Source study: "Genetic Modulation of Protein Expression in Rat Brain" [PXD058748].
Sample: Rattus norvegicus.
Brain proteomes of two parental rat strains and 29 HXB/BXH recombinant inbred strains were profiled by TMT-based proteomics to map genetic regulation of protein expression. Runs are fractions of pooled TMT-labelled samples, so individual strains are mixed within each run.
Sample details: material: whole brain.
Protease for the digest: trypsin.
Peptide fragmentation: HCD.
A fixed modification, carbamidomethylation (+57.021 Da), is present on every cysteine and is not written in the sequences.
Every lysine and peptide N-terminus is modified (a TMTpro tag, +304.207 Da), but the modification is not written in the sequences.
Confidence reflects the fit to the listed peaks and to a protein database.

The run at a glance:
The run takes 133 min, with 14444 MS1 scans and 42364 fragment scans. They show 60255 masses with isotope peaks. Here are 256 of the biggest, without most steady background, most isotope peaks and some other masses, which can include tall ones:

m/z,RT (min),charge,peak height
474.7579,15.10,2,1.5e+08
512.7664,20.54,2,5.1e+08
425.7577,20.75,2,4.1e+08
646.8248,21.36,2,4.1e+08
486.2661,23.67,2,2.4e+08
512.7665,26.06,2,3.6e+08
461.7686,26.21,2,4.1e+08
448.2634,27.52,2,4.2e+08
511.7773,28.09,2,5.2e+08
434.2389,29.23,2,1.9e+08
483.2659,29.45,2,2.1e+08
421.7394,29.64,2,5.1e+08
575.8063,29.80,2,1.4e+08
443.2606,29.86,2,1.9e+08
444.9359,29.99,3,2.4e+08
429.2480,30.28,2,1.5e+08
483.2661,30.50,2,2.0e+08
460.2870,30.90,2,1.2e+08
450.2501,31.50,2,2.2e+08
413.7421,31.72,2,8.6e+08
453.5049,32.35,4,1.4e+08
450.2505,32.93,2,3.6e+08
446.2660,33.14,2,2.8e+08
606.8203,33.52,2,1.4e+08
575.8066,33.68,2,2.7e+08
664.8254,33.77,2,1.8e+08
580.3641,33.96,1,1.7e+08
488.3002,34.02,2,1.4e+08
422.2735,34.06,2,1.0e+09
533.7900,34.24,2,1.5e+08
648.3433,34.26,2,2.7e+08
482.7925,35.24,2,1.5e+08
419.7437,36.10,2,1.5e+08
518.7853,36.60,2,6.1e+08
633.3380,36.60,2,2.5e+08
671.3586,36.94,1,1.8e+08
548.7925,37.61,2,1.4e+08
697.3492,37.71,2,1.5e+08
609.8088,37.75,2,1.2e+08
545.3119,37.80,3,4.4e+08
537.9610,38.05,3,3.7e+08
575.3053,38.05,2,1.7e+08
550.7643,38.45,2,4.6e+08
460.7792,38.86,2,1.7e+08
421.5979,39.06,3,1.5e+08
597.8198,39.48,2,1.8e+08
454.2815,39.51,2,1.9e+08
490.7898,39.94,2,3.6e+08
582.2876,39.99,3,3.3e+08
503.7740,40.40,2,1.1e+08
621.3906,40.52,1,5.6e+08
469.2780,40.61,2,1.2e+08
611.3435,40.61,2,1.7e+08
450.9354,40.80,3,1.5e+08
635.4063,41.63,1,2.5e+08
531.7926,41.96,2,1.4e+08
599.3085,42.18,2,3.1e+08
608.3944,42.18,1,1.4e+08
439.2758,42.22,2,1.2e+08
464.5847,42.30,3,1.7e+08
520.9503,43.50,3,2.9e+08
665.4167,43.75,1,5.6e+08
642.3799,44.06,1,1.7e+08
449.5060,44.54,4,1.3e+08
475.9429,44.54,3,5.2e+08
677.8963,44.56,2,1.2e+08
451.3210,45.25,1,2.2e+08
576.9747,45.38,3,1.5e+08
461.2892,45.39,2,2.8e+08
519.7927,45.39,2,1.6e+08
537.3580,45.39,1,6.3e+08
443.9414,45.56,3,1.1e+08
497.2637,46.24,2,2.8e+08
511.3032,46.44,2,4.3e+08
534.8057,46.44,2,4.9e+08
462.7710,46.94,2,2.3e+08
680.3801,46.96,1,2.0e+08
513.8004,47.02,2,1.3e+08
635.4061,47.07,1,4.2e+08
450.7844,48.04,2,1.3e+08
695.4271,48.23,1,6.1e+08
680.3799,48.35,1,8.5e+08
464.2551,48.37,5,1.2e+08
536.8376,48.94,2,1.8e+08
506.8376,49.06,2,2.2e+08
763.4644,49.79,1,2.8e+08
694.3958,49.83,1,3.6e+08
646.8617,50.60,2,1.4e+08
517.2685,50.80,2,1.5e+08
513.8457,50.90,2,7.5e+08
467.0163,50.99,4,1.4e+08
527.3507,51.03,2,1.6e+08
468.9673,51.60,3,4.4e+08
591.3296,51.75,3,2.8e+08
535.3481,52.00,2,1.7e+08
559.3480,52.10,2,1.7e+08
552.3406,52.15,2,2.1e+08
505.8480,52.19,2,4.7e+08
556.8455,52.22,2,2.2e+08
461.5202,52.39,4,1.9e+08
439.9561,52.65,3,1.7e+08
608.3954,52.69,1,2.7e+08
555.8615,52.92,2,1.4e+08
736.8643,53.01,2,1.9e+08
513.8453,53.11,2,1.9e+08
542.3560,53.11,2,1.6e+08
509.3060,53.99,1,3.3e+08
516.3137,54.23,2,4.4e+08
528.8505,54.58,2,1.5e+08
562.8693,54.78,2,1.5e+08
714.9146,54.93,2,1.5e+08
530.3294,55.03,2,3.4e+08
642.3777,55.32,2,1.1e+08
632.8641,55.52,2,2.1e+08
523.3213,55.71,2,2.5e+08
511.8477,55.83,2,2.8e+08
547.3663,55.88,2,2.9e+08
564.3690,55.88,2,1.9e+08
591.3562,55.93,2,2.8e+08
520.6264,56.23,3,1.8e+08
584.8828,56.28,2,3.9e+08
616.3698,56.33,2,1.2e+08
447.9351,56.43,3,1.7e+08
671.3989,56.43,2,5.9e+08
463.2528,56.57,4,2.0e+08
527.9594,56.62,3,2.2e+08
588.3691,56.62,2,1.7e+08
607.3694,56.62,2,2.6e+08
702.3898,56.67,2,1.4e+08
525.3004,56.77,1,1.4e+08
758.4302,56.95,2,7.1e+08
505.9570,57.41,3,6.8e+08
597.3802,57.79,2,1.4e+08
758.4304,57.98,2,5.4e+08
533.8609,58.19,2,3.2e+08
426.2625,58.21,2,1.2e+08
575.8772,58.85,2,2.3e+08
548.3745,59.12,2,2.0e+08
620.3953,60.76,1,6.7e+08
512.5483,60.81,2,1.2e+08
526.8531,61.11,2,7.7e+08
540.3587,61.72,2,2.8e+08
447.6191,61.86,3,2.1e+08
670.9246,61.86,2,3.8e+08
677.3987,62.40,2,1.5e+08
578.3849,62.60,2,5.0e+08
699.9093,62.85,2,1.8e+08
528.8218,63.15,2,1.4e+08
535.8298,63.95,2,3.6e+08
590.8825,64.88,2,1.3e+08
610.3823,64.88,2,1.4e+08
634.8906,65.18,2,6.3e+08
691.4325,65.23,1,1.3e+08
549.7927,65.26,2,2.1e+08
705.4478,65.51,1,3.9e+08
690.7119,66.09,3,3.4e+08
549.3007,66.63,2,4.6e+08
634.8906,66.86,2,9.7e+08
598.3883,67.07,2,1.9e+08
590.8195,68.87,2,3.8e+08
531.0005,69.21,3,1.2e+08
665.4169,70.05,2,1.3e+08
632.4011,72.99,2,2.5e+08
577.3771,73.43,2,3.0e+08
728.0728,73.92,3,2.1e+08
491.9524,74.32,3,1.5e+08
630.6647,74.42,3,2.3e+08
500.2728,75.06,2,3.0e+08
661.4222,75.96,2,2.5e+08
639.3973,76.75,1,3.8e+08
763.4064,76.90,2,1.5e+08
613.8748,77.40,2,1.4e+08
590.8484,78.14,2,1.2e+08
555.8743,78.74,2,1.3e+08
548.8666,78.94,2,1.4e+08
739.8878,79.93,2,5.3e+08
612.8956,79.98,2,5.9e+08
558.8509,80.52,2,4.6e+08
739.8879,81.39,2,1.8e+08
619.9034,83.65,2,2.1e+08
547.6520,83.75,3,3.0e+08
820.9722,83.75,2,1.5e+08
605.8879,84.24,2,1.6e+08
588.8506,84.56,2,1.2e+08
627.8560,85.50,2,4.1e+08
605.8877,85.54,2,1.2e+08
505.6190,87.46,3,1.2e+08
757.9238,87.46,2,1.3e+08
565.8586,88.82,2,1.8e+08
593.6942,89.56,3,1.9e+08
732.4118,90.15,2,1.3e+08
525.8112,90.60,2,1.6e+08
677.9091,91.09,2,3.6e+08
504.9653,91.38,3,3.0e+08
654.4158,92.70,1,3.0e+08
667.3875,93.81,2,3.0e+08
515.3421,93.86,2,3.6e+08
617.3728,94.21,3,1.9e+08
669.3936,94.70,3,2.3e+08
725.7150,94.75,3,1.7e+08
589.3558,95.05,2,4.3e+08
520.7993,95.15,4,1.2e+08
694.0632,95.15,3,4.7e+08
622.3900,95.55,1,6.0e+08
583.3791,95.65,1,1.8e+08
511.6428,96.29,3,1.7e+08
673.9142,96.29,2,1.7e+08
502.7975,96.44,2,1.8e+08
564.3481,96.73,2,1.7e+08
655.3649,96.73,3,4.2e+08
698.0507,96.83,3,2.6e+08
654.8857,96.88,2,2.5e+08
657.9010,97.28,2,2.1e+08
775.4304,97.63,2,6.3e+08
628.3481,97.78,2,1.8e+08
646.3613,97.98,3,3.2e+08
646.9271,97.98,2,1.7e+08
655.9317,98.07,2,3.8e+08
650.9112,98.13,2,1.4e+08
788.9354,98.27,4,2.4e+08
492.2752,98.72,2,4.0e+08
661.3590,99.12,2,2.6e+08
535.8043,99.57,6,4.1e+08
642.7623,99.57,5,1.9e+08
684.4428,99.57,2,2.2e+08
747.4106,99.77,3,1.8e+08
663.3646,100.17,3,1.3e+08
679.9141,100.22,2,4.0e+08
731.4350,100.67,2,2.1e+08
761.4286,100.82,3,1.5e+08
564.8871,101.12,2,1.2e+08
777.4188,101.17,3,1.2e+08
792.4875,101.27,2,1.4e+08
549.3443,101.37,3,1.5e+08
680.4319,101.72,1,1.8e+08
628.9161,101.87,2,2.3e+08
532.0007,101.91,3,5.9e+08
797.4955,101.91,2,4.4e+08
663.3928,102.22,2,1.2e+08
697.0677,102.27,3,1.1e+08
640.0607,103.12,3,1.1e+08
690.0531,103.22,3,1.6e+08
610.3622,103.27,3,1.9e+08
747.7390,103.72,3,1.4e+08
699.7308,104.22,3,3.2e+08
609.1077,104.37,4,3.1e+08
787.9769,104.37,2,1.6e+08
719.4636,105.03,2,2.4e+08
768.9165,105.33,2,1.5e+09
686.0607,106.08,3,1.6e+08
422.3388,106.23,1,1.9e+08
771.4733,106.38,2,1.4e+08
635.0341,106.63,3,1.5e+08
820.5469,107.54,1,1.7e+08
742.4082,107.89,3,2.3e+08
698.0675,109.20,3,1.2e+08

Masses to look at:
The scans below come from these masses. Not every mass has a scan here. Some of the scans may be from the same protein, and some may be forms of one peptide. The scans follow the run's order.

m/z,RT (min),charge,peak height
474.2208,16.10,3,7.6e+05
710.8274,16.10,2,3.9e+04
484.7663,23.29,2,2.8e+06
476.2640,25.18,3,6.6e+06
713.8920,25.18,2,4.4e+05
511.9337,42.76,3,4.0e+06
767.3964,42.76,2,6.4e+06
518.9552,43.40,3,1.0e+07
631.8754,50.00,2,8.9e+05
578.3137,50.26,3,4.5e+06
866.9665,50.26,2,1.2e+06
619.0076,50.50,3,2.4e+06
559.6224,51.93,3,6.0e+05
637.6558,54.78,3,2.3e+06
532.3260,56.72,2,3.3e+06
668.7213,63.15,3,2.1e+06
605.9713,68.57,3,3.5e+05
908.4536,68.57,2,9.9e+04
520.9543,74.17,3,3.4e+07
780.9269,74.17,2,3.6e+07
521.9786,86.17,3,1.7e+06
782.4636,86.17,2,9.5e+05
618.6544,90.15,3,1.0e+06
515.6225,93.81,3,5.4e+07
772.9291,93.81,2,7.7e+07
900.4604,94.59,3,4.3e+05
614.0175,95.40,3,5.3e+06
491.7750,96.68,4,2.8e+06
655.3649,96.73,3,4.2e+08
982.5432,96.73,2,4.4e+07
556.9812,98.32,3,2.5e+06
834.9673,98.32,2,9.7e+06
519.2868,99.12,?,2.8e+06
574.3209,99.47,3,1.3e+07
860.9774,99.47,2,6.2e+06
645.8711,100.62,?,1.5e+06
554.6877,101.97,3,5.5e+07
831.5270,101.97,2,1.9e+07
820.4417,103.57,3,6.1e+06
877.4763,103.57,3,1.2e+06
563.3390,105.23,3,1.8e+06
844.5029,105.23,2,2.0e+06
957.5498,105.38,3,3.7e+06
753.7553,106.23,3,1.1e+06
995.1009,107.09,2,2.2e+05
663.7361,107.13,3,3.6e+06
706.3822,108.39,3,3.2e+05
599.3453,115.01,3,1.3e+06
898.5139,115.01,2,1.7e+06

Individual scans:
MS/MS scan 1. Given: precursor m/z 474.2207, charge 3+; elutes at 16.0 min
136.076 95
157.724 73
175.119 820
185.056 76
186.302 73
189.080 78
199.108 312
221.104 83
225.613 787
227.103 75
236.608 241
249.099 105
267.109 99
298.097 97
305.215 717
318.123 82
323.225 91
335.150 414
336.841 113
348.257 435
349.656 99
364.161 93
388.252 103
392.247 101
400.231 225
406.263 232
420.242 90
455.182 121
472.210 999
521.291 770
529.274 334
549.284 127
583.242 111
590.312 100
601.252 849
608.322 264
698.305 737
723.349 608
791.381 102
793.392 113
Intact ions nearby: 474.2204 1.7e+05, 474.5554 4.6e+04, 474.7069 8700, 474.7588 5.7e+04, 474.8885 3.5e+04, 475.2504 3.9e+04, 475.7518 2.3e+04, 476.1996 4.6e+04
Labelled peaks:
175.119,y1 +R
335.150,y2 +C
472.210,y3 +H
236.608,y3++
601.252,y4 +E
698.305,y5 +P
349.656,y5++
406.263,b1 +T
521.291,b2 +D
608.322,b3 +S
723.349,b4 +D
318.123,y2-NH3
455.182,y3-NH3
583.242,y4-H2O
590.312,b3-H2O
199.108,int(PE-CO)
227.103,int(PE)
249.099,int(EH-H2O)
267.109,int(EH)
298.097,int(HC)
364.161,int(PEH)
305.215,cleaved tag
Peptide candidates:
* TDSDPEHCR, probability 99%
From: Sorting nexin 13 (Snx13, A0A8I6GI34)

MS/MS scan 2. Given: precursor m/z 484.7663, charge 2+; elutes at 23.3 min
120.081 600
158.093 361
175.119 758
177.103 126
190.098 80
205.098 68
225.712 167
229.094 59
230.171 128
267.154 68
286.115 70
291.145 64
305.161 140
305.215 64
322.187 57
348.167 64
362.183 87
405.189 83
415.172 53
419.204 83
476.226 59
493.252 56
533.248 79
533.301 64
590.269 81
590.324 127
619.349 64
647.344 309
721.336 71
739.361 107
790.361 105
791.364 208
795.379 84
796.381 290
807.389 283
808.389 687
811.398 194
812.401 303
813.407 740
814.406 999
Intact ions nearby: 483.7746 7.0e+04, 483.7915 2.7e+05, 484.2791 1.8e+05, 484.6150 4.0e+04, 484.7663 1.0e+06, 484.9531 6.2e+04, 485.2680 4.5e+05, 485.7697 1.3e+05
Labelled peaks:
175.119,y1 +R
322.187,y2 +F
493.252,y5 +GGG
533.301,b4
590.324,b5 +G
647.344,b6 +G
158.093,y1-NH3
305.161,y2-NH3
362.183,y3-NH3
419.204,y4-NH3
476.226,y5-NH3
533.248,y6-NH3
590.269,y7-NH3
619.349,a6
229.094,int(GGGG)
120.081,immonium F
305.215,cleaved tag
Peptide candidates:
* GGGGGGFR, probability 90%
From: Keratin, type II cytoskeletal 2 epidermal (Krt2, Q6IG02) (or a close relative), a common contaminant

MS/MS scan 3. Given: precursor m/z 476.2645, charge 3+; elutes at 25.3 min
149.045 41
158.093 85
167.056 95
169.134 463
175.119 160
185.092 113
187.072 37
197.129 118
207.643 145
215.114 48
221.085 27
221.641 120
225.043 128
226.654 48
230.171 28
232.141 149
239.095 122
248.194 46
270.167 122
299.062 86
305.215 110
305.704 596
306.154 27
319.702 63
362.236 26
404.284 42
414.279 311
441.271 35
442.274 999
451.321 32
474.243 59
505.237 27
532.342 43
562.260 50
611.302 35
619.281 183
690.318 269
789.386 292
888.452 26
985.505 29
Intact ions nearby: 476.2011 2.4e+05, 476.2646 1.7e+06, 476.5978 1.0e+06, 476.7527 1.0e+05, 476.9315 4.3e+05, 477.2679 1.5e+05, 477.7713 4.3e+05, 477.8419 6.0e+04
Labelled peaks:
175.119,y1 +R
232.141,y2 +G
505.237,y5 +SGE
562.260,y6 +G
619.281,y7 +G
690.318,y8 +A
789.386,y9 +V
888.452,y10 +V
985.505,y11 +P
442.274,b1 +H
221.641,b1++
270.167,b2++ +P
319.702,b3++ +V
158.093,y1-NH3
215.114,y2-NH3
414.279,a1
169.134,int(PV-CO)
187.072,int(GE)
197.129,int(PV)
305.215,cleaved tag
Peptide candidates:
* HPVVAGGSGEGR, probability 99%
From: La ribonucleoprotein 1, translational regulator (Larp1, A0A8I6GJC3)

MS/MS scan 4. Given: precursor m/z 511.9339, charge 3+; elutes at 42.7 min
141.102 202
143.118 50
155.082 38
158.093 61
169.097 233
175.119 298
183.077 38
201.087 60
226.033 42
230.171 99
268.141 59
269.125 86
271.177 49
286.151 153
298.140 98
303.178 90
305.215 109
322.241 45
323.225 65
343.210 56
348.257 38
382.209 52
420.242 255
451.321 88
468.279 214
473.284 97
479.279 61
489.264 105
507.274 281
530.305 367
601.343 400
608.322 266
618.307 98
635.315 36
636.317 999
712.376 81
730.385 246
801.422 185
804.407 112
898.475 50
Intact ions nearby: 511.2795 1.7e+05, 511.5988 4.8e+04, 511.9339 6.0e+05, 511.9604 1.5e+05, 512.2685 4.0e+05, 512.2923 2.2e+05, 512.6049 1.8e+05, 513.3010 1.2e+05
Labelled peaks:
175.119,y1 +R
303.178,y2 +Q
473.284,y4 +GI
530.305,y5 +G
601.343,y6 +A
730.385,y7 +E
801.422,y8 +A
898.475,y9 +P
420.242,b1 +D
507.274,b2 +S
636.317,b3 +E
804.407,b5 +PA
158.093,y1-NH3
286.151,y2-NH3
712.376,y7-H2O
489.264,b2-H2O
618.307,b3-H2O
479.279,a2
608.322,a3
141.102,int(PA-CO)
169.097,int(PA)
183.077,int(AE-H2O)
201.087,int(AE)
298.140,int(EPA)
305.215,cleaved tag
Peptide candidates:
* DSEPAEAGGIQR, probability 99%
From: Sorting nexin 9 (Snx9, A0A8I6A3C7)

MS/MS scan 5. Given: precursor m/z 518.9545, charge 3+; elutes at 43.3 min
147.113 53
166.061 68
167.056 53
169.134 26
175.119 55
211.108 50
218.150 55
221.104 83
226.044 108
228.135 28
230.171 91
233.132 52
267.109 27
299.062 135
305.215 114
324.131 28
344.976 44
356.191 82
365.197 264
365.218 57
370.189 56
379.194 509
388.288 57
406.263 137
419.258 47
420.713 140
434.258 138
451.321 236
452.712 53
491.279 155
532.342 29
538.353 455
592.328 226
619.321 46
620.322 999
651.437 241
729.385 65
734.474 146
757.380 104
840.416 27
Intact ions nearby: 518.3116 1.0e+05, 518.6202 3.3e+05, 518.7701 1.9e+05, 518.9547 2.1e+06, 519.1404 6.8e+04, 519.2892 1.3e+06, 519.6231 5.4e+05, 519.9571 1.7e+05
Labelled peaks:
451.321,y1 +K
538.353,y2 +S
651.437,y3 +L
434.258,b1 +E
491.279,b2 +G
620.322,b3 +E
757.380,b4 +H
379.194,b4++
452.712,b5++ +M(ox)
734.474,y4-CH4SO
370.189,b4-H2O++
840.416,b5-CH4SO
406.263,a1
592.328,a3
729.385,a4
267.109,int(EH)
324.131,int(GEH)
305.215,cleaved tag
Peptide candidates:
* EGEHM(ox)LSK, probability 99%
From: Synaptojanin-1 (Synj1, Q62910)

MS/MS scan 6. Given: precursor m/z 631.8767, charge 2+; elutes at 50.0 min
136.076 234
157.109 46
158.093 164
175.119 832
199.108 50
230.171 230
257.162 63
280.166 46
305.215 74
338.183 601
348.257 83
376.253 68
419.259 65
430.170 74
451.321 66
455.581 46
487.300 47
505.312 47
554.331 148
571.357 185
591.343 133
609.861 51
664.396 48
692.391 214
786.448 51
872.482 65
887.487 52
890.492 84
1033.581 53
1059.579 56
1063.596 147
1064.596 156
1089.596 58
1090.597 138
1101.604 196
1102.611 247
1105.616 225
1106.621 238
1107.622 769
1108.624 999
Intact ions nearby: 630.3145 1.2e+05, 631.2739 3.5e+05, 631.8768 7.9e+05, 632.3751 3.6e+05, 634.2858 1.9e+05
Labelled peaks:
175.119,y1 +R
571.357,y5
786.448,y7 +NT
376.253,b1 +A
591.343,b3 +TN
692.391,b4 +T
890.492,b6 +PT
157.109,y1-H2O
158.093,y1-NH3
257.162,y2-NH3
554.331,y5-NH3
872.482,b6-H2O
348.257,a1
664.396,a4
305.215,cleaved tag
Peptide candidates:
* ATNTPTVVR, probability 99%
From: Host cell factor 1 (Hcfc1, D3ZN95)

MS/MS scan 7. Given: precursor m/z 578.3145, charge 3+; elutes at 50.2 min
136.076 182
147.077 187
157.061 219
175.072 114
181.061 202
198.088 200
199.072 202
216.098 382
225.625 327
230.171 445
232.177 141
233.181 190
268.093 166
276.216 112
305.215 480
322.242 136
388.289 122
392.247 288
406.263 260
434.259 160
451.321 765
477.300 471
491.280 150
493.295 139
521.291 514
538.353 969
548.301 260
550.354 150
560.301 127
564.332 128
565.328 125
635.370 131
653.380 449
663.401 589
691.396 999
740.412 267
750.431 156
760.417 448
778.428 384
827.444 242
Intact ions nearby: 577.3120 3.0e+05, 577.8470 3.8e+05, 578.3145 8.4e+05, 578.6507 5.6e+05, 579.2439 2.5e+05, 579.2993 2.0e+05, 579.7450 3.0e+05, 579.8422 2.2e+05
Labelled peaks:
451.321,y1 +K
538.353,y2 +S
653.380,y3 +D
740.412,y4 +S
827.444,y5 +S
392.247,b1 +S
521.291,b2 +E
691.396,b4 +GL
778.428,b5 +S
635.370,y3-H2O
560.301,b3-H2O
760.417,b5-H2O
493.295,a2
663.401,a4
750.431,a5
147.077,int(SS-CO)
157.061,int(SS-H2O)
175.072,int(SS)
198.088,int(SQ-H2O)
216.098,int(SQ)
305.215,cleaved tag
Peptide candidates:
* SEGLSQSSDSK, probability 99%
From: non-specific serine/threonine protein kinase (Map4k4, A0A0G2K7W4)

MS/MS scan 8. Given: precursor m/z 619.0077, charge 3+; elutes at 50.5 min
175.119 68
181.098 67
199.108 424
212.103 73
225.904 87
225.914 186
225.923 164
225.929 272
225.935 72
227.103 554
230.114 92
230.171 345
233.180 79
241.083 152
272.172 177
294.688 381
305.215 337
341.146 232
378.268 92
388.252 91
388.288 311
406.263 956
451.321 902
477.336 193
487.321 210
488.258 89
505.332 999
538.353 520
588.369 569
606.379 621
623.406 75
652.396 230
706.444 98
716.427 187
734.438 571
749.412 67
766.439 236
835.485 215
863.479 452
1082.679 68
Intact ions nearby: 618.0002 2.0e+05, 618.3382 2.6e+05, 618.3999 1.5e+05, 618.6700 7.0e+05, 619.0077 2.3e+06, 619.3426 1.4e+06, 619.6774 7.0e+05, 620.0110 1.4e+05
Labelled peaks:
451.321,y1 +K
538.353,y2 +S
652.396,y3 +N
766.439,y4 +N
406.263,b1 +T
505.332,b2 +V
606.379,b3 +T
734.438,b4 +Q
863.479,b5 +E
749.412,y4-NH3
488.258,y6-NH3++
487.321,b2-H2O
588.369,b3-H2O
716.427,b4-H2O
378.268,a1
477.336,a2
706.444,a4
835.485,a5
199.108,int(EP-CO)
212.103,int(TQ-H2O)
227.103,int(EP)
230.114,int(TQ)
341.146,int(PEN)
305.215,cleaved tag
Peptide candidates:
* TVTQEPENNSK, probability 99%
From: ATP-binding cassette sub-family D member 2 (Abcd2, Q9QY44)

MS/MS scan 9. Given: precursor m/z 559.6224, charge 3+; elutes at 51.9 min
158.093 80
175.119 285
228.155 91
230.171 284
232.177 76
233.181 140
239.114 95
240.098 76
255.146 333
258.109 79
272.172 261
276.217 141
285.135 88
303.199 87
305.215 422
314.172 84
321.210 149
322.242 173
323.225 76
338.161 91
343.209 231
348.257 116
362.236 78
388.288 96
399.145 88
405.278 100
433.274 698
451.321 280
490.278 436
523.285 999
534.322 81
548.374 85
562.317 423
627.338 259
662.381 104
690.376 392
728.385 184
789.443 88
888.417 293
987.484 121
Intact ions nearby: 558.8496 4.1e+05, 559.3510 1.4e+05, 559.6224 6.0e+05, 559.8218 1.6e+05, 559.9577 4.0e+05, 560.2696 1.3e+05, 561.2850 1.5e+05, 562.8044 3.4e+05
Labelled peaks:
175.119,y1 +R
272.172,y2 +P
343.209,y3 +A
490.278,y4 +F
627.338,y5 +H
314.172,y5++
728.385,y6 +T
888.417,y7 +C
987.484,y8 +V
433.274,b1 +Q
562.317,b2 +E
690.376,b3 +Q
789.443,b4 +V
158.093,y1-NH3
255.146,y2-NH3
405.278,a1
534.322,a2
662.381,a3
239.114,int(TH)
240.098,int(EQ-H2O)
258.109,int(EQ)
285.135,int(HF)
399.145,int(CTH)
305.215,cleaved tag
Peptide candidates:
* QEQVCTHFAPR, probability 99%
From: Adhesion G protein-coupled receptor B2 (Adgrb2, D3ZN99)

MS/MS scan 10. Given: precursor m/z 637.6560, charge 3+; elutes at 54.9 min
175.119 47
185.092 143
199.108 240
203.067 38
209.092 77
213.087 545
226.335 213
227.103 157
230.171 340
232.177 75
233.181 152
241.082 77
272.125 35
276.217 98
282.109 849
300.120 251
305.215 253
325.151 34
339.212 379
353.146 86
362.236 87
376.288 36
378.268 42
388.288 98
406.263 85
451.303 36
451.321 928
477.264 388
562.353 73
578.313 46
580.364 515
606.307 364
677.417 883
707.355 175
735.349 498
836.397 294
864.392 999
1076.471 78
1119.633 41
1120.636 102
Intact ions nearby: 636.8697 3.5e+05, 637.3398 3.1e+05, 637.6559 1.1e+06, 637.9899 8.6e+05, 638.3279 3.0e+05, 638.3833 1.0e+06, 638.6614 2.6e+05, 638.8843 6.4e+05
Labelled peaks:
451.321,y1 +K
580.364,y2 +E
677.417,y3 +P
339.212,y3++
362.236,b1 +G
477.264,b2 +D
606.307,b3 +E
735.349,b4 +E
864.392,b5 +E
1076.471,b7 +PD
562.353,y2-H2O
578.313,a3
707.355,a4
836.397,a5
185.092,int(PD-CO)
199.108,int(EP-CO)
203.067,int(DS)
209.092,int(EP-H2O)
213.087,int(PD)
227.103,int(EP)
282.109,int(PDS-H2O)
300.120,int(PDS)
305.215,cleaved tag
Peptide candidates:
* GDEEEPDSAPEK, probability 99%
From: PRKC apoptosis WT1 regulator protein (Pawr, Q62627)

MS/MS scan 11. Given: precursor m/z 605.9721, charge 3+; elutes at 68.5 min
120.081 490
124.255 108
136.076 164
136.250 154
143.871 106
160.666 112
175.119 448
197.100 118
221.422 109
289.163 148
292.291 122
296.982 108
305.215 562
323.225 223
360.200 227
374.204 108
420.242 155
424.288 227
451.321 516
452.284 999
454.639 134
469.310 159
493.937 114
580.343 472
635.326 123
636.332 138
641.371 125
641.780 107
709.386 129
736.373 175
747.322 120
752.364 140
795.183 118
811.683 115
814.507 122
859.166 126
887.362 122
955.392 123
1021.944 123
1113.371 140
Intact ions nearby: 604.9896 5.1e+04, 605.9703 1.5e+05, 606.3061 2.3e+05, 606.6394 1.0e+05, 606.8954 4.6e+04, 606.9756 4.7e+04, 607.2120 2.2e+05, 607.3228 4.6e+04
Labelled peaks:
175.119,y1 +R
289.163,y2 +N
360.200,y3 +A
635.326,y5 +FQ
736.373,y6 +T
452.284,b1 +F
580.343,b2 +Q
709.386,b3 +E
424.288,a1
120.081,immonium F
305.215,cleaved tag
Peptide candidates:
* FQEQNETFQANR, probability 99%
From: Golgin subfamily A member 1 (Golga1, A6JEW1)

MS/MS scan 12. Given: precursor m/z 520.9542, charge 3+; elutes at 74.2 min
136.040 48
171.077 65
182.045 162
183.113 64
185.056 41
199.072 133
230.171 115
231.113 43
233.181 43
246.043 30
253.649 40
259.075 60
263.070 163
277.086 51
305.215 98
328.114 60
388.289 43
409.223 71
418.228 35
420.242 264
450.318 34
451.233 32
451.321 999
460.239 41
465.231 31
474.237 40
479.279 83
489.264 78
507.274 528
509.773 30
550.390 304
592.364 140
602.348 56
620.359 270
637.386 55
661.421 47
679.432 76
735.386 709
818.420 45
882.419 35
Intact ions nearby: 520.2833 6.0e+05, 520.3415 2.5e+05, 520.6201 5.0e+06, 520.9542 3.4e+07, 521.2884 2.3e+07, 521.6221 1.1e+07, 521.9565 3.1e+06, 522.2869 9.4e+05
Labelled peaks:
451.321,y1 +K
550.390,y2 +V
679.432,y3 +E
420.242,b1 +D
507.274,b2 +S
620.359,b3 +L
735.386,b4 +D
882.419,b5 +M(ox)
661.421,y3-H2O
489.264,b2-H2O
602.348,b3-H2O
818.420,b5-CH4SO
479.279,a2
592.364,a3
259.075,int(M(ox)E-H2O)
263.070,int(DM(ox))
277.086,int(M(ox)E)
305.215,cleaved tag
Peptide candidates:
* DSLDM(ox)EVK, probability 99%
From: Endophilin-A1 (Sh3gl2, O35179)

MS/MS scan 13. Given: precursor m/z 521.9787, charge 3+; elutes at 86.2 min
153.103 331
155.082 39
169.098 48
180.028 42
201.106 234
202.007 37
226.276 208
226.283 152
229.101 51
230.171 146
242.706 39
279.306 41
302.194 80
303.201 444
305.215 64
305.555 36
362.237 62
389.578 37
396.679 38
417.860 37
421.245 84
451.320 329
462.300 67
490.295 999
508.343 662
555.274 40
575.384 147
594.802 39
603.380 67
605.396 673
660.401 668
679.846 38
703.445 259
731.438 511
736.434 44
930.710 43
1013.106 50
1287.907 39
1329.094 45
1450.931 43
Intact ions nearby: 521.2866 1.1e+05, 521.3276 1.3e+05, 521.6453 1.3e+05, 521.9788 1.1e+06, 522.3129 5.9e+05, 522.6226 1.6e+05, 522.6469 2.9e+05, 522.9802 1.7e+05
Labelled peaks:
451.320,y1 +K
508.343,y2 +G
605.396,y3 +P
303.201,y3++
736.434,y4 +M
362.237,b1 +G
490.295,b2 +Q
603.380,b3 +I
660.401,b4 +G
731.438,b5 +A
462.300,a2
575.384,a3
703.445,a5
155.082,int(PG)
169.098,int(AP)
201.106,int(PM-CO)
229.101,int(PM)
305.215,cleaved tag
Peptide candidates:
* GQIGAPMPGK, probability 99%
From: Pyruvate carboxylase, mitochondrial (Pc, P52873)

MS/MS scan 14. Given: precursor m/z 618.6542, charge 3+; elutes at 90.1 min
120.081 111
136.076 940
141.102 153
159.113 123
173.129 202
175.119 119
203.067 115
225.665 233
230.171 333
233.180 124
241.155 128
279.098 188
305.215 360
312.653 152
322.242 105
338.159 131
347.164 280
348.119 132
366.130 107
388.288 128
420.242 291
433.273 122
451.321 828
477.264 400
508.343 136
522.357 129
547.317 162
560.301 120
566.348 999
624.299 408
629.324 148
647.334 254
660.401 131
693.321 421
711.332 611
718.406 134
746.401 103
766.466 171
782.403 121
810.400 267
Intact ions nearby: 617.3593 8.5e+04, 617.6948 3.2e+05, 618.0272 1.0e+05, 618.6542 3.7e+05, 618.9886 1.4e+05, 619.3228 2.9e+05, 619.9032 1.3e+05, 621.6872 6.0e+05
Labelled peaks:
451.321,y1 +K
566.348,y2 +D
766.466,y4 +SL
420.242,b1 +D
477.264,b2 +G
624.299,b3 +M(ox)
711.332,b4 +S
810.400,b5 +V
560.301,b3-CH4SO
647.334,b4-CH4SO
693.321,b4-H2O
746.401,b5-CH4SO
782.403,a5
203.067,int(DS)
279.098,int(YD)
348.119,int(YDS-H2O)
366.130,int(YDS)
136.076,immonium Y
305.215,cleaved tag
Peptide candidates:
* DGM(ox)SVYDSLDK, probability 99%
From: Serine/threonine-protein kinase A-Raf (Araf, P14056)

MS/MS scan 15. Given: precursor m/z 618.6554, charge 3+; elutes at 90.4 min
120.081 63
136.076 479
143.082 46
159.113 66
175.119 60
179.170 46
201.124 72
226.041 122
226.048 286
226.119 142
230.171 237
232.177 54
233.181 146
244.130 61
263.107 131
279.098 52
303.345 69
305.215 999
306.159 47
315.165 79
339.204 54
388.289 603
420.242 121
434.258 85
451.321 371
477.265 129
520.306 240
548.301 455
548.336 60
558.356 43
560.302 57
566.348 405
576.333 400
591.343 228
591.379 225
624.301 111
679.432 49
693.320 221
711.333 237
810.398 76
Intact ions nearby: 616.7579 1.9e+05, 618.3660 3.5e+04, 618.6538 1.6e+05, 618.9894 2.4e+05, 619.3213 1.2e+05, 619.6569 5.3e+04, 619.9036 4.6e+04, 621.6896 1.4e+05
Same precursor as scan 14 and at about the same time. The peaks in common include that scan's b1, b2, b3, b4, b5, y1 and y2.
Labelled peaks:
451.321,y1 +K
566.348,y2 +D
679.432,y3 +L
420.242,b1 +D
477.265,b2 +G
624.301,b3 +M(ox)
711.333,b4 +S
810.398,b5 +V
548.336,y2-H2O
560.302,b3-CH4SO
693.320,b4-H2O
136.076,immonium Y
305.215,cleaved tag
Peptide candidates:
* DGM(ox)SVYDSLDK, probability 99%
From: Serine/threonine-protein kinase A-Raf (Araf, P14056)

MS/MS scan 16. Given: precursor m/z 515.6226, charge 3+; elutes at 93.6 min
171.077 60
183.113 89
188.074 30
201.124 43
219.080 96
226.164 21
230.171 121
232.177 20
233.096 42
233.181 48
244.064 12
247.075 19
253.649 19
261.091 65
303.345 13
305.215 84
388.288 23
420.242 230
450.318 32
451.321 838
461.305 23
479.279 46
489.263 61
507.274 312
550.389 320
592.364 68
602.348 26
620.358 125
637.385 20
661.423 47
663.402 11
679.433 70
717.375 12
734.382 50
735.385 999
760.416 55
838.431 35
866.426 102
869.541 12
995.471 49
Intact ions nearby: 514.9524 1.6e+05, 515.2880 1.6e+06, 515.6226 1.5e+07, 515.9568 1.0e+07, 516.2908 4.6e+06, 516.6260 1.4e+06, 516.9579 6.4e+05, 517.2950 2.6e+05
Compared with scan 12, the neutral mass is about 15.99 Da lighter. Recurring here: that scan's b1, b2, b3, b4, y1, y2 and y3. Shifted by that mass: that scan's b5 to 866.426.
Labelled peaks:
451.321,y1 +K
226.164,y1++
550.389,y2 +V
679.433,y3 +E
420.242,b1 +D
507.274,b2 +S
620.358,b3 +L
735.385,b4 +D
866.426,b5 +M
995.471,b6 +E
661.423,y3-H2O
489.263,b2-H2O
602.348,b3-H2O
717.375,b4-H2O
479.279,a2
592.364,a3
838.431,a5
183.113,int(SL-H2O)
201.124,int(SL)
219.080,int(DM-CO)
233.096,int(ME-CO)
247.075,int(DM)
261.091,int(ME)
305.215,cleaved tag
Peptide candidates:
* DSLDMEVK, probability 99%
From: Endophilin-A1 (Sh3gl2, O35179)

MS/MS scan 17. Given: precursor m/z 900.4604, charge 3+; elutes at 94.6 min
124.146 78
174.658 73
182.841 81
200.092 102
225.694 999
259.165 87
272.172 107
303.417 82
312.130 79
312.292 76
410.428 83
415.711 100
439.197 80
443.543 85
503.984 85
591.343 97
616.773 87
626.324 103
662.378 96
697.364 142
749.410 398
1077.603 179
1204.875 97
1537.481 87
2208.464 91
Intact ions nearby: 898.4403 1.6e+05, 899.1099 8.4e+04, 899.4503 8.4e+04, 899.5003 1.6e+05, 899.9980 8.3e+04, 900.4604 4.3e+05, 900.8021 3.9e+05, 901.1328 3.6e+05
Labelled peaks:
272.172,y2 +PR
626.324,y5 +PQE
697.364,y6 +A
1077.603,y10
591.343,b3 +ANT
662.378,b4 +A
749.410,b5 +S
Peptide candidates:
* ANTASPCNSTVNTPIAVAPQEPR, probability 90%
From: La ribonucleoprotein 4 (Larp4, A0A8I6ABX4)

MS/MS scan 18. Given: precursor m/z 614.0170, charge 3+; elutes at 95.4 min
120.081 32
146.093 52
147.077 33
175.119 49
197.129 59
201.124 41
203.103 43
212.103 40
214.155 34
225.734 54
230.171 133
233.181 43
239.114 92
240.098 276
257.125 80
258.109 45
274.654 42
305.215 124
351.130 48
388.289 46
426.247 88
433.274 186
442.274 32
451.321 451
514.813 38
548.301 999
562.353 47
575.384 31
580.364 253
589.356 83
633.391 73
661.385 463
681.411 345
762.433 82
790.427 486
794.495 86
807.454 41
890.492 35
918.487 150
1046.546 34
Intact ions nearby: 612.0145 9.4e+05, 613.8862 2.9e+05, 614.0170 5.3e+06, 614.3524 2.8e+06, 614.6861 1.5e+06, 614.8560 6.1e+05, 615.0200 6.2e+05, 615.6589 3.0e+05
Labelled peaks:
451.321,y1 +K
580.364,y2 +E
681.411,y3 +T
794.495,y4 +L
433.274,b1 +Q
548.301,b2 +D
661.385,b3 +L
790.427,b4 +E
918.487,b5 +Q
1046.546,b6 +Q
562.353,y2-H2O
633.391,a3
762.433,a4
890.492,a5
240.098,int(EQ-H2O)
257.125,int(QQ)
258.109,int(EQ)
305.215,cleaved tag
Peptide candidates:
* QDLEQQLTEK, probability 99%
From: Golgin subfamily A member 1 (Golga1, A6JEW1)

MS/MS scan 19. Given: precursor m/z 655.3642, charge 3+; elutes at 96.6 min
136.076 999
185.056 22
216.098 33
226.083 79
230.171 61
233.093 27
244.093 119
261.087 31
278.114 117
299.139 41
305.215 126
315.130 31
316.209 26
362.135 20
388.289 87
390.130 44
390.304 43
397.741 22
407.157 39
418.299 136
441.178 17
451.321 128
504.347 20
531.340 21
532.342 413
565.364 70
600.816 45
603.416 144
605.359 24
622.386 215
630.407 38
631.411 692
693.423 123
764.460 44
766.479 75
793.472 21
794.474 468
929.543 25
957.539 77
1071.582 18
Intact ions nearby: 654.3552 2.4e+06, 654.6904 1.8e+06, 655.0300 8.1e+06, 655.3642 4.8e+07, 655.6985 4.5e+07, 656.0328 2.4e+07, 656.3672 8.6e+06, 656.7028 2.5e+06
Labelled peaks:
451.321,y1 +K
565.364,y2 +N
622.386,y3 +G
693.423,y4 +A
764.460,y5 +A
418.299,b1 +I
532.342,b2 +N
631.411,b3 +V
794.474,b4 +Y
957.539,b5 +Y
1071.582,b6 +N
605.359,y3-NH3
390.304,a1
504.347,a2
603.416,a3
766.479,a4
929.543,a5
216.098,int(NE-CO)
226.083,int(NE-H2O)
244.093,int(NE)
278.114,int(YN)
315.130,int(NEA)
407.157,int(YNE)
441.178,int(YYN)
136.076,immonium Y
305.215,cleaved tag
Peptide candidates:
* INVYYNEAAGNK, probability 99%
From: Tubulin beta-2A chain (Tubb2a, P85108)

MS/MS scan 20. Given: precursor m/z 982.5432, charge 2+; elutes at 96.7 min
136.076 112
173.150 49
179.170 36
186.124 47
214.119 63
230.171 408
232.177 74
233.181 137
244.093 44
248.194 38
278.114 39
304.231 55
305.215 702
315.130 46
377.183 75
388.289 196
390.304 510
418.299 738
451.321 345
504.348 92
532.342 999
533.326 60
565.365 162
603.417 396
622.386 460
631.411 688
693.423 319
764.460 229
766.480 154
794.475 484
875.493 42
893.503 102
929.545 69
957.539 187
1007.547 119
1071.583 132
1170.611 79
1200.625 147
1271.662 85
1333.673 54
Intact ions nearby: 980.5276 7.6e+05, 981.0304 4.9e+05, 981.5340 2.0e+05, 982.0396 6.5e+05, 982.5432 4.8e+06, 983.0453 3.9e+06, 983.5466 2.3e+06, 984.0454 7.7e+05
The same neutral mass as scan 19, in a different charge state and at about the same time. Recurring here: that scan's b4, b5, b6, y1, y2, y3, y4 and y5.
Labelled peaks:
451.321,y1 +K
565.365,y2 +N
622.386,y3 +G
693.423,y4 +A
764.460,y5 +A
893.503,y6 +E
1007.547,y7 +N
1170.611,y8 +Y
1333.673,y9 +Y
418.299,b1 +I
532.342,b2 +N
631.411,b3 +V
794.475,b4 +Y
957.539,b5 +Y
1071.583,b6 +N
1200.625,b7 +E
1271.662,b8 +A
875.493,y6-H2O
390.304,a1
504.348,a2
603.417,a3
766.480,a4
929.545,a5
186.124,int(NV-CO)
214.119,int(NV)
244.093,int(NE)
278.114,int(YN)
315.130,int(NEA)
377.183,int(NVY)
136.076,immonium Y
305.215,cleaved tag
Peptide candidates:
* INVYYNEAAGNK, probability 99%
From: Tubulin beta-2A chain (Tubb2a, P85108)

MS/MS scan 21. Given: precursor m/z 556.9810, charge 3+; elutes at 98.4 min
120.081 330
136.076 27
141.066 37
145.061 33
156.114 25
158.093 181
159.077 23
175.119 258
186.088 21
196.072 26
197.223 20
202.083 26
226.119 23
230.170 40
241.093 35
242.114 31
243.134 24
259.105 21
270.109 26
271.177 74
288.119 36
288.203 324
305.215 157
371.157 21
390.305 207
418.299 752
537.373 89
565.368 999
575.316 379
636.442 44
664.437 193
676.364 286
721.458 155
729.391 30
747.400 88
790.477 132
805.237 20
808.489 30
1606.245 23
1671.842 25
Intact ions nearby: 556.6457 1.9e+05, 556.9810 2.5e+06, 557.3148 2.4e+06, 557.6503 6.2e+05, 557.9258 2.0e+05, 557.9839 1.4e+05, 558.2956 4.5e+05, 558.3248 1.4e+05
Labelled peaks:
175.119,y1 +R
288.203,y2 +L
575.316,y5 +GTE
676.364,y6 +T
747.400,y7 +A
418.299,b1 +I
565.368,b2 +F
664.437,b3 +V
721.458,b4 +G
808.489,b5 +S
158.093,y1-NH3
271.177,y2-NH3
729.391,y7-H2O
790.477,b5-H2O
390.305,a1
537.373,a2
636.442,a3
141.066,int(TG-H2O)
145.061,int(GS)
159.077,int(TG)
186.088,int(NA)
202.083,int(SN)
241.093,int(GSN-H2O)
243.134,int(EL)
259.105,int(GSN)
270.109,int(GTE-H2O)
288.119,int(GTE)
120.081,immonium F
305.215,cleaved tag
Peptide candidates:
* IFVGSNATGTELR, probability 99%
From: Synaptotagmin-2 (Syt2, P29101)

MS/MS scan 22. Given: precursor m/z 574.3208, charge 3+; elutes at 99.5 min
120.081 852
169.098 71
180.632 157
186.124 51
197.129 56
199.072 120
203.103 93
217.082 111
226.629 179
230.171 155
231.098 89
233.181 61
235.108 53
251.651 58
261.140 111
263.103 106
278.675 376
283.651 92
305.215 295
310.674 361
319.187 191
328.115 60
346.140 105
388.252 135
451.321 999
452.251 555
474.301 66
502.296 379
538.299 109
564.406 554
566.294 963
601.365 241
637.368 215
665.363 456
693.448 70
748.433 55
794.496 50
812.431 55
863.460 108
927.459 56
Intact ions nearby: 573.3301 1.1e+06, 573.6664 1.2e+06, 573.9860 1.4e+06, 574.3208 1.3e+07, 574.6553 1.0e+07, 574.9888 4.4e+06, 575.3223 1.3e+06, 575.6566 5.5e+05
Labelled peaks:
451.321,y1 +K
564.406,y2 +L
693.448,y3 +E
794.496,y4 +T
452.251,b1 +M(ox)
566.294,b2 +N
665.363,b3 +V
812.431,b4 +F
927.459,b5 +D
502.296,b2-CH4SO
601.365,b3-CH4SO
748.433,b4-CH4SO
863.460,b5-CH4SO
538.299,a2
637.368,a3
199.072,int(DT-H2O)
203.103,int(TE-CO)
217.082,int(DT)
231.098,int(TE)
235.108,int(FD-CO)
263.103,int(FD)
120.081,immonium F
305.215,cleaved tag
Peptide candidates:
* M(ox)NVFDTELK, probability 99%
From: Sarcoplasmic/endoplasmic reticulum calcium ATPase 2 (Atp2a2, P11507)

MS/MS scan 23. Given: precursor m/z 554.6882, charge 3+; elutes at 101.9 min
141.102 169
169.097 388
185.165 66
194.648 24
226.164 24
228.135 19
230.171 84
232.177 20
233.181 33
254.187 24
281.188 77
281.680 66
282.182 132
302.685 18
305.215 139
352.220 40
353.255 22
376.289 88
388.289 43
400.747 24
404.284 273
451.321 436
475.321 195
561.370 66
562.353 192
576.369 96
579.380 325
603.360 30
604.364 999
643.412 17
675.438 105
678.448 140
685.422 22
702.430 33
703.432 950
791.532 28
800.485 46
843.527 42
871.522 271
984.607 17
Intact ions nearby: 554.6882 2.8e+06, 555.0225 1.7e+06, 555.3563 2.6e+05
Labelled peaks:
451.321,y1 +K
226.164,y1++
579.380,y2 +Q
678.448,y3 +V
791.532,y4 +L
404.284,b1 +V
475.321,b2 +A
604.364,b3 +E
703.432,b4 +V
800.485,b5 +P
871.522,b6 +A
984.607,b7 +L
561.370,y2-H2O
562.353,y2-NH3
281.680,y2-NH3++
685.422,b4-H2O
376.289,a1
576.369,a3
675.438,a4
843.527,a6
141.102,int(PA-CO)
169.097,int(PA)
228.135,int(VQ)
282.182,int(PAL)
305.215,cleaved tag
Peptide candidates:
* VAEVPALVQK, probability 99%
From: Alpha-1-macroglobulin (A1m, Q63041)

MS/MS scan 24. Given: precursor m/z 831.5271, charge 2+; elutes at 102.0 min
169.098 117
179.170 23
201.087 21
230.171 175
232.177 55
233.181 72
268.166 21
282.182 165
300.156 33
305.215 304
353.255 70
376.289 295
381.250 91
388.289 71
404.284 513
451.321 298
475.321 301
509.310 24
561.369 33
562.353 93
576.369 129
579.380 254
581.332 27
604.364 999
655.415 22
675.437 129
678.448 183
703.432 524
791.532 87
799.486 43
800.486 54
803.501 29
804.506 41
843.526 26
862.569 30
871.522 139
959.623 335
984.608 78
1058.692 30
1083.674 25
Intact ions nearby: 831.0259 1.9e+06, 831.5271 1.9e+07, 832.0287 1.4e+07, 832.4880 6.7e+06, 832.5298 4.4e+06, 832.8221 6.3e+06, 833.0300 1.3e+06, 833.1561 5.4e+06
The same neutral mass as scan 23, in a different charge state and at about the same time. Recurring here: scan 23's b4, b5, b6, b7, y1, y2, y3 and y4.
Labelled peaks:
451.321,y1 +K
579.380,y2 +Q
678.448,y3 +V
791.532,y4 +L
862.569,y5 +A
959.623,y6 +P
1058.692,y7 +V
404.284,b1 +V
475.321,b2 +A
604.364,b3 +E
703.432,b4 +V
800.486,b5 +P
871.522,b6 +A
984.608,b7 +L
1083.674,b8 +V
561.369,y2-H2O
562.353,y2-NH3
376.289,a1
576.369,a3
675.437,a4
843.526,a6
169.098,int(PA)
201.087,int(AE)
268.166,int(VPA)
282.182,int(PAL)
300.156,int(AEV)
381.250,int(VPAL)
509.310,int(PALVQ)
305.215,cleaved tag
Peptide candidates:
* VAEVPALVQK, probability 99%
From: Alpha-1-macroglobulin (A1m, Q63041)

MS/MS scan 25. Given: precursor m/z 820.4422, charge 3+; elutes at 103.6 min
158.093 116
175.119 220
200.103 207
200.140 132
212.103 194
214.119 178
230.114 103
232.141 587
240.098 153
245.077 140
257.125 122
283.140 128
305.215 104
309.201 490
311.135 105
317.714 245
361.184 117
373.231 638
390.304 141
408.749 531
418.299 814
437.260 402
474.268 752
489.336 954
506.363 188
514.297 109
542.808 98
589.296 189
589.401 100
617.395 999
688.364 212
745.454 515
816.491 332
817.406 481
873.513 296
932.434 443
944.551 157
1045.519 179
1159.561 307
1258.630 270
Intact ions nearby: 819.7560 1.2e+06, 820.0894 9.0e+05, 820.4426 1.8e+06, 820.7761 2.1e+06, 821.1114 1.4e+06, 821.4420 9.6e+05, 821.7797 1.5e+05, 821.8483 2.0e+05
Labelled peaks:
175.119,y1 +R
232.141,y2 +G
361.184,y3 +E
474.268,y4 +L
589.296,y5 +D
688.364,y6 +V
817.406,y7 +E
932.434,y8 +D
1045.519,y9 +I
1159.561,y10 +N
1258.630,y11 +V
418.299,b1 +L
489.336,b2 +A
617.395,b3 +Q
745.454,b4 +Q
816.491,b5 +A
873.513,b6 +G
944.551,b7 +A
158.093,y1-NH3
390.304,a1
589.401,a3
200.103,int(AQ)
212.103,int(GAT-H2O)
214.119,int(VN)
230.114,int(GAT)
245.077,int(DE)
257.125,int(QQ)
305.215,cleaved tag
Peptide candidates:
* LAQQAGATGVVNIDEVDLEGR, probability 99%
From: Lamin B2 (Lmnb2, D3ZLC1)

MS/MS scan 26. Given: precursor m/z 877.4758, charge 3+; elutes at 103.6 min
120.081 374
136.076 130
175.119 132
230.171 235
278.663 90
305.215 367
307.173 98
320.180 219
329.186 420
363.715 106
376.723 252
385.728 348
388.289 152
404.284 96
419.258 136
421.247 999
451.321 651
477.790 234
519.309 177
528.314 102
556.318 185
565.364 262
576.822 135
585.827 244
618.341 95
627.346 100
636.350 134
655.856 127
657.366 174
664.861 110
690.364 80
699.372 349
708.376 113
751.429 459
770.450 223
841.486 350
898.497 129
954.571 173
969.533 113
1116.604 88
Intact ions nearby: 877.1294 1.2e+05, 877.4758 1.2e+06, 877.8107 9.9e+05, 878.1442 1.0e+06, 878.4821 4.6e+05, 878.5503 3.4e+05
Labelled peaks:
451.321,y1 +K
565.364,y2 +N
751.429,y4 +GE
898.497,y5 +F
969.533,y6 +A
1116.604,y7 +F
419.258,b1 +N
556.318,b2 +H
278.663,b2++
657.366,b3 +T
329.186,b3++
770.450,b4 +L
385.728,b4++
841.486,b5 +A
421.247,b5++
954.571,b6 +L
477.790,b6++
528.314,b7++ +T
585.827,b8++ +D
636.350,b9++ +T
664.861,b10++ +G
708.376,b11++ +S
320.180,b3-H2O++
376.723,b4-H2O++
519.309,b7-H2O++
576.822,b8-H2O++
627.346,b9-H2O++
655.856,b10-H2O++
699.372,b11-H2O++
120.081,immonium F
305.215,cleaved tag
Peptide candidates:
* NHTLALTDTGSVFAFGENK, probability 99%
From: Protein RCC2 (Rcc2, F1LVV4)

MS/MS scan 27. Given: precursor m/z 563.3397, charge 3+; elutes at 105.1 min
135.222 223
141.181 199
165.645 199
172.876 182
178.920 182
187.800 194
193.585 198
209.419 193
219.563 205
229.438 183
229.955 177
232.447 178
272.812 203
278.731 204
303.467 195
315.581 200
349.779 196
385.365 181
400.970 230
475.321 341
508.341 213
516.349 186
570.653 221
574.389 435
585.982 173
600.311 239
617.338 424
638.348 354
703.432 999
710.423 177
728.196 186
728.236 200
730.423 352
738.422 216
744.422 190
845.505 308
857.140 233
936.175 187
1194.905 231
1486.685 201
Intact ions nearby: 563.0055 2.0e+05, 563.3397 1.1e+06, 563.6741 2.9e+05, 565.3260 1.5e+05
Labelled peaks:
617.338,y5
730.423,y6 +I
475.321,b2 +LG
574.389,b3 +V
703.432,b4 +E
845.505,b6 +AA
600.311,y5-NH3
Peptide candidates:
* LGVEAALINTNLR, probability 99%
From: Arachidonate--CoA ligase (Slc27a4, A6JTS4)

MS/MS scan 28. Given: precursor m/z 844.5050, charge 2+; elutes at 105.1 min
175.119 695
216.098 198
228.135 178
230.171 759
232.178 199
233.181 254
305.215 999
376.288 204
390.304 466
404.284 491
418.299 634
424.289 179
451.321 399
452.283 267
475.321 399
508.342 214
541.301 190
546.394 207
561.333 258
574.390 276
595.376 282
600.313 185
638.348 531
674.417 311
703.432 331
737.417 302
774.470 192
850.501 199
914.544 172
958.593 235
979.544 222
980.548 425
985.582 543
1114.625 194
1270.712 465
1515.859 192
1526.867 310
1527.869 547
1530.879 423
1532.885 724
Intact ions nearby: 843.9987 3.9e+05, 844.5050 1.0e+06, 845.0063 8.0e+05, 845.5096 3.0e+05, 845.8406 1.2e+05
The same neutral mass as scan 27, in a different charge state and at about the same time. Recurring here: that scan's b2, b3 and b4.
Labelled peaks:
175.119,y1 +R
914.544,y8
985.582,y9 +A
1114.625,y10 +E
1270.712,y12 +GV
418.299,b1 +L
475.321,b2 +G
574.390,b3 +V
703.432,b4 +E
774.470,b5 +A
958.593,b7 +AL
600.313,y5-NH3
390.304,a1
546.394,a3
305.215,cleaved tag
Peptide candidates:
* LGVEAALINTNLR, probability 99%
From: Arachidonate--CoA ligase (Slc27a4, A6JTS4)

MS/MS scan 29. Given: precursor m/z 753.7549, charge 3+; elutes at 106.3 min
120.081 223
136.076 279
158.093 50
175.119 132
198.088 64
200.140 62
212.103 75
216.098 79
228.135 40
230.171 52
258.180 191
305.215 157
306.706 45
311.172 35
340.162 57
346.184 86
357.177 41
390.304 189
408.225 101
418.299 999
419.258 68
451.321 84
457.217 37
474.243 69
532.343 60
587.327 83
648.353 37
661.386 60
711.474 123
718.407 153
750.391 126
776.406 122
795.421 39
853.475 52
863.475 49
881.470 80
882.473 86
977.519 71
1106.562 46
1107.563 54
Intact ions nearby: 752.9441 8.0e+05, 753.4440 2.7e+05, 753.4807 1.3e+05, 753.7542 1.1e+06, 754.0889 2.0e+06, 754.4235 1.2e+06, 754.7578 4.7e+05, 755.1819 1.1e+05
Labelled peaks:
175.119,y1 +R
346.184,y3 +GN
474.243,y4 +Q
587.327,y5 +L
750.391,y6 +Y
863.475,y7 +L
977.519,y8 +N
1106.562,y9 +E
418.299,b1 +I
711.474,b4 +PPV
158.093,y1-NH3
457.217,y4-NH3
390.304,a1
198.088,int(NT-H2O)
200.140,int(NL-CO)
216.098,int(NT)
228.135,int(NL)
311.172,int(PVN)
357.177,int(NLE)
408.225,int(PPVN)
136.076,immonium Y
305.215,cleaved tag
1107.563,y9 isotope
Peptide candidates:
* IPPVNTNLENLYLQGNR, probability 99%
From: Fibromodulin (Fmod, P50609)
Apparently also in the isolation window: NLEGYVGFANLPNQVYR, charge 3, m/z 753.40; its peaks: b2 532.343, b3 661.386, b4 718.407, y6 776.406, b5 881.470

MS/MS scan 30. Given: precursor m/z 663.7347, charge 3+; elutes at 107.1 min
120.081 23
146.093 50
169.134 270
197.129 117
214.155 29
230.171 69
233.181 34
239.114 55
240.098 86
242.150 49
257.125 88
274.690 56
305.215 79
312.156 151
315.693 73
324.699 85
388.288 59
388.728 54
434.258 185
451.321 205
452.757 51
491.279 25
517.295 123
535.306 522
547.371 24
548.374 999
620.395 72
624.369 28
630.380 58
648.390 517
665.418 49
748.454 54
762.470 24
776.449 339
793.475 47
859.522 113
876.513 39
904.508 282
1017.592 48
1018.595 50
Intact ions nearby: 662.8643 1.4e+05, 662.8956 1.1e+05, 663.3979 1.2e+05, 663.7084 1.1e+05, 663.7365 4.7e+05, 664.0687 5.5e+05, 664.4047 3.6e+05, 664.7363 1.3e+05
Labelled peaks:
451.321,y1 +K
548.374,y2 +P
274.690,y2++
762.470,y4 +VD
859.522,y5 +P
434.258,b1 +E
535.306,b2 +T
648.390,b3 +L
776.449,b4 +Q
904.508,b5 +Q
1017.592,b6 +L
517.295,b2-H2O
630.380,b3-H2O
620.395,a3
748.454,a4
876.513,a5
169.134,int(PV-CO)
197.129,int(PV)
214.155,int(LQ-CO)
242.150,int(LQ)
257.125,int(QQ)
312.156,int(PVD)
305.215,cleaved tag
1018.595,b6 isotope
Peptide candidates:
* ETLQQLLPVDPK, probability 99%
From: Trans-Golgi network integral membrane protein TGN38 (Ttgn1, P19814)

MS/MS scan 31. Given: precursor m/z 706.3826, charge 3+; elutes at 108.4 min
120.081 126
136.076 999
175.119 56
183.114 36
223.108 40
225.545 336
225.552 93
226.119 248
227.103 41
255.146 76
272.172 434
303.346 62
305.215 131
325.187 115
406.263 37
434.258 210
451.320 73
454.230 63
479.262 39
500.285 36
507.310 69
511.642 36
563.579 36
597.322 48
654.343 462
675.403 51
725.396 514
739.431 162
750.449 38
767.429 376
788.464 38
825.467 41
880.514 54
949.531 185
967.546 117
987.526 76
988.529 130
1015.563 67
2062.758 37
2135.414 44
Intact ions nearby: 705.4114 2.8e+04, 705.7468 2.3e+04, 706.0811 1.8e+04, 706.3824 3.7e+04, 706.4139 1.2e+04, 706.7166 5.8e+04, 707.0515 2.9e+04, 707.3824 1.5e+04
Labelled peaks:
175.119,y1 +R
272.172,y2 +P
500.285,y4 +VE
725.396,y6 +PQ
987.526,y8 +YV
434.258,b1 +E
597.322,b2 +Y
654.343,b3 +G
767.429,b4 +L
880.514,b5 +L
967.546,b6 +S
255.146,y2-NH3
949.531,b6-H2O
406.263,a1
739.431,a4
226.119,int(PQ)
227.103,int(EP)
325.187,int(VPQ)
454.230,int(PQVE)
136.076,immonium Y
305.215,cleaved tag
Peptide candidates:
* EYGLLSYYVPQVEPR, probability 99%
From: Small ribosomal subunit protein mS40 (Mrps18b, F6Q5K7)

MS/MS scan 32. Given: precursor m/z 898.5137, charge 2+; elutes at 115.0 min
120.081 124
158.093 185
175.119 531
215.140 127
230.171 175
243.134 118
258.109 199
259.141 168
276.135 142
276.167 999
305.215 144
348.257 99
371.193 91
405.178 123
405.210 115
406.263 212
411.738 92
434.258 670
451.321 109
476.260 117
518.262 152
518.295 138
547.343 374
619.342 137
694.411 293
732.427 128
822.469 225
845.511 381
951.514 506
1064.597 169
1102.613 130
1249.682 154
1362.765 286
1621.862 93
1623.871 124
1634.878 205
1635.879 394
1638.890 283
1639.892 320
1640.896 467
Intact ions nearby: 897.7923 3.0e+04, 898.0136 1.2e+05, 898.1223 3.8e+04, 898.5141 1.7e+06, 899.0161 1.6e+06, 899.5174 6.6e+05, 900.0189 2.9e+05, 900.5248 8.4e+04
Labelled peaks:
175.119,y1 +R
276.167,y2 +T
405.210,y3 +E
518.295,y4 +L
619.342,y5 +T
732.427,y6 +L
845.511,y7 +L
1102.613,y9 +QE
1249.682,y10 +F
1362.765,y11 +L
434.258,b1 +E
547.343,b2 +L
694.411,b3 +F
822.469,b4 +Q
951.514,b5 +E
1064.597,b6 +L
158.093,y1-NH3
259.141,y2-NH3
406.263,a1
215.140,int(LT)
243.134,int(EL)
258.109,int(QE)
276.135,int(FQ)
371.193,int(QEL)
405.178,int(FQE)
518.262,int(LFQE)
120.081,immonium F
305.215,cleaved tag
Peptide candidates:
* ELFQELLTLETR, probability 99%
From: DIRAS family GTPase 1 (Diras1, D4A304)

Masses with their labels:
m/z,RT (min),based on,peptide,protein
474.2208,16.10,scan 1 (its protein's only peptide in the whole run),TDSDPEHCR,Snx13 (rests on one peptide)
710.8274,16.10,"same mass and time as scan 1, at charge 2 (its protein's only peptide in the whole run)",TDSDPEHCR,Snx13 (rests on one peptide)
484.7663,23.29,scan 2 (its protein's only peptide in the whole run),GGGGGGFR,"Krt2 (or a close relative), a contaminant (rests on one peptide)"
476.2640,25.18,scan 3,HPVVAGGSGEGR,Larp1
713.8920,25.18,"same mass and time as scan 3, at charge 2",HPVVAGGSGEGR,Larp1
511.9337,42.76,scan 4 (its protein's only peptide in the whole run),DSEPAEAGGIQR,Snx9 (rests on one peptide)
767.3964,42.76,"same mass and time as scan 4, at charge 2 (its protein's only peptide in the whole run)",DSEPAEAGGIQR,Snx9 (rests on one peptide)
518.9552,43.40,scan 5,EGEHM(ox)LSK,Synj1
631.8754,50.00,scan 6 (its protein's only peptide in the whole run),ATNTPTVVR,Hcfc1 (rests on one peptide)
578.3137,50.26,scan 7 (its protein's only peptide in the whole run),SEGLSQSSDSK,Map4k4 (rests on one peptide)
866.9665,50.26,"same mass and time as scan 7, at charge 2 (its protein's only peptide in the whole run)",SEGLSQSSDSK,Map4k4 (rests on one peptide)
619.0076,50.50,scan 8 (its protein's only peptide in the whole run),TVTQEPENNSK,Abcd2 (rests on one peptide)
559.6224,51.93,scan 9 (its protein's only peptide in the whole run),QEQVCTHFAPR,Adgrb2 (rests on one peptide)
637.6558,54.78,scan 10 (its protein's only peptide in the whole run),GDEEEPDSAPEK,Pawr (rests on one peptide)
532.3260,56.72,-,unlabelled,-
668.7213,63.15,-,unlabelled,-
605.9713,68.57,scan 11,FQEQNETFQANR,Golga1
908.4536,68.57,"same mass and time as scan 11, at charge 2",FQEQNETFQANR,Golga1
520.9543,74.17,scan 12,DSLDM(ox)EVK,Sh3gl2
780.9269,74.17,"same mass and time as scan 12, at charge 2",DSLDM(ox)EVK,Sh3gl2
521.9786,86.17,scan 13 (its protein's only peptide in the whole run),GQIGAPMPGK,Pc (rests on one peptide)
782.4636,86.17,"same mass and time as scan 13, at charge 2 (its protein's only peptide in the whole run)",GQIGAPMPGK,Pc (rests on one peptide)
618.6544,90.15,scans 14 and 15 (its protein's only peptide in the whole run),DGM(ox)SVYDSLDK,Araf (rests on one peptide)
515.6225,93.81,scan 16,DSLDMEVK,Sh3gl2
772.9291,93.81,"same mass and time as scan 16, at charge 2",DSLDMEVK,Sh3gl2
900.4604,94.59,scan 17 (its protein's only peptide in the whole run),ANTASPCNSTVNTPIAVAPQEPR,Larp4 (rests on one peptide)
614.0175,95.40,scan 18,QDLEQQLTEK,Golga1
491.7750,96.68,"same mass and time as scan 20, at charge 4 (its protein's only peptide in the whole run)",INVYYNEAAGNK,Tubb2a (rests on one peptide)
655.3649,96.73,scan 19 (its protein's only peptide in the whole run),INVYYNEAAGNK,Tubb2a (rests on one peptide)
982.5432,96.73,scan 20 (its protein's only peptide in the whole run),INVYYNEAAGNK,Tubb2a (rests on one peptide)
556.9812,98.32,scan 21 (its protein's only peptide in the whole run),IFVGSNATGTELR,Syt2 (rests on one peptide)
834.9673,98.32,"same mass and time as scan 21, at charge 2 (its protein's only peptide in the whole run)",IFVGSNATGTELR,Syt2 (rests on one peptide)
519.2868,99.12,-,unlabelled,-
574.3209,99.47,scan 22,M(ox)NVFDTELK,Atp2a2
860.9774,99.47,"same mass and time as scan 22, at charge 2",M(ox)NVFDTELK,Atp2a2
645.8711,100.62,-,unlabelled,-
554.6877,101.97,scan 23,VAEVPALVQK,A1m
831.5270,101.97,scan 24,VAEVPALVQK,A1m
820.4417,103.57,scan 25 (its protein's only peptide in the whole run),LAQQAGATGVVNIDEVDLEGR,Lmnb2 (rests on one peptide)
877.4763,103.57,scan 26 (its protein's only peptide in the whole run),NHTLALTDTGSVFAFGENK,Rcc2 (rests on one peptide)
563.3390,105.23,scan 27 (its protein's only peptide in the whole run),LGVEAALINTNLR,Slc27a4 (rests on one peptide)
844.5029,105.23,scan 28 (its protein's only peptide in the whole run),LGVEAALINTNLR,Slc27a4 (rests on one peptide)
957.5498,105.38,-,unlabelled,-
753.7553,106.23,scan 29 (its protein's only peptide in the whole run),IPPVNTNLENLYLQGNR,Fmod (rests on one peptide)
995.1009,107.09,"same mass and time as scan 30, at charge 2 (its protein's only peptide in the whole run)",ETLQQLLPVDPK,Ttgn1 (rests on one peptide)
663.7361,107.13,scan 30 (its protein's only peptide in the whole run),ETLQQLLPVDPK,Ttgn1 (rests on one peptide)
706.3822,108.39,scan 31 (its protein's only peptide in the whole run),EYGLLSYYVPQVEPR,Mrps18b (rests on one peptide)
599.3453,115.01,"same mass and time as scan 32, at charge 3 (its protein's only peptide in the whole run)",ELFQELLTLETR,Diras1 (rests on one peptide)
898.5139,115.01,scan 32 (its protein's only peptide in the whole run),ELFQELLTLETR,Diras1 (rests on one peptide)

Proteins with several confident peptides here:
- Scans 11 and 18: 2 peptides of Golgin subfamily A member 1 (Golga1, A6JEW1). These scans cover residues 106-117 and 615-624 of its 758 residues.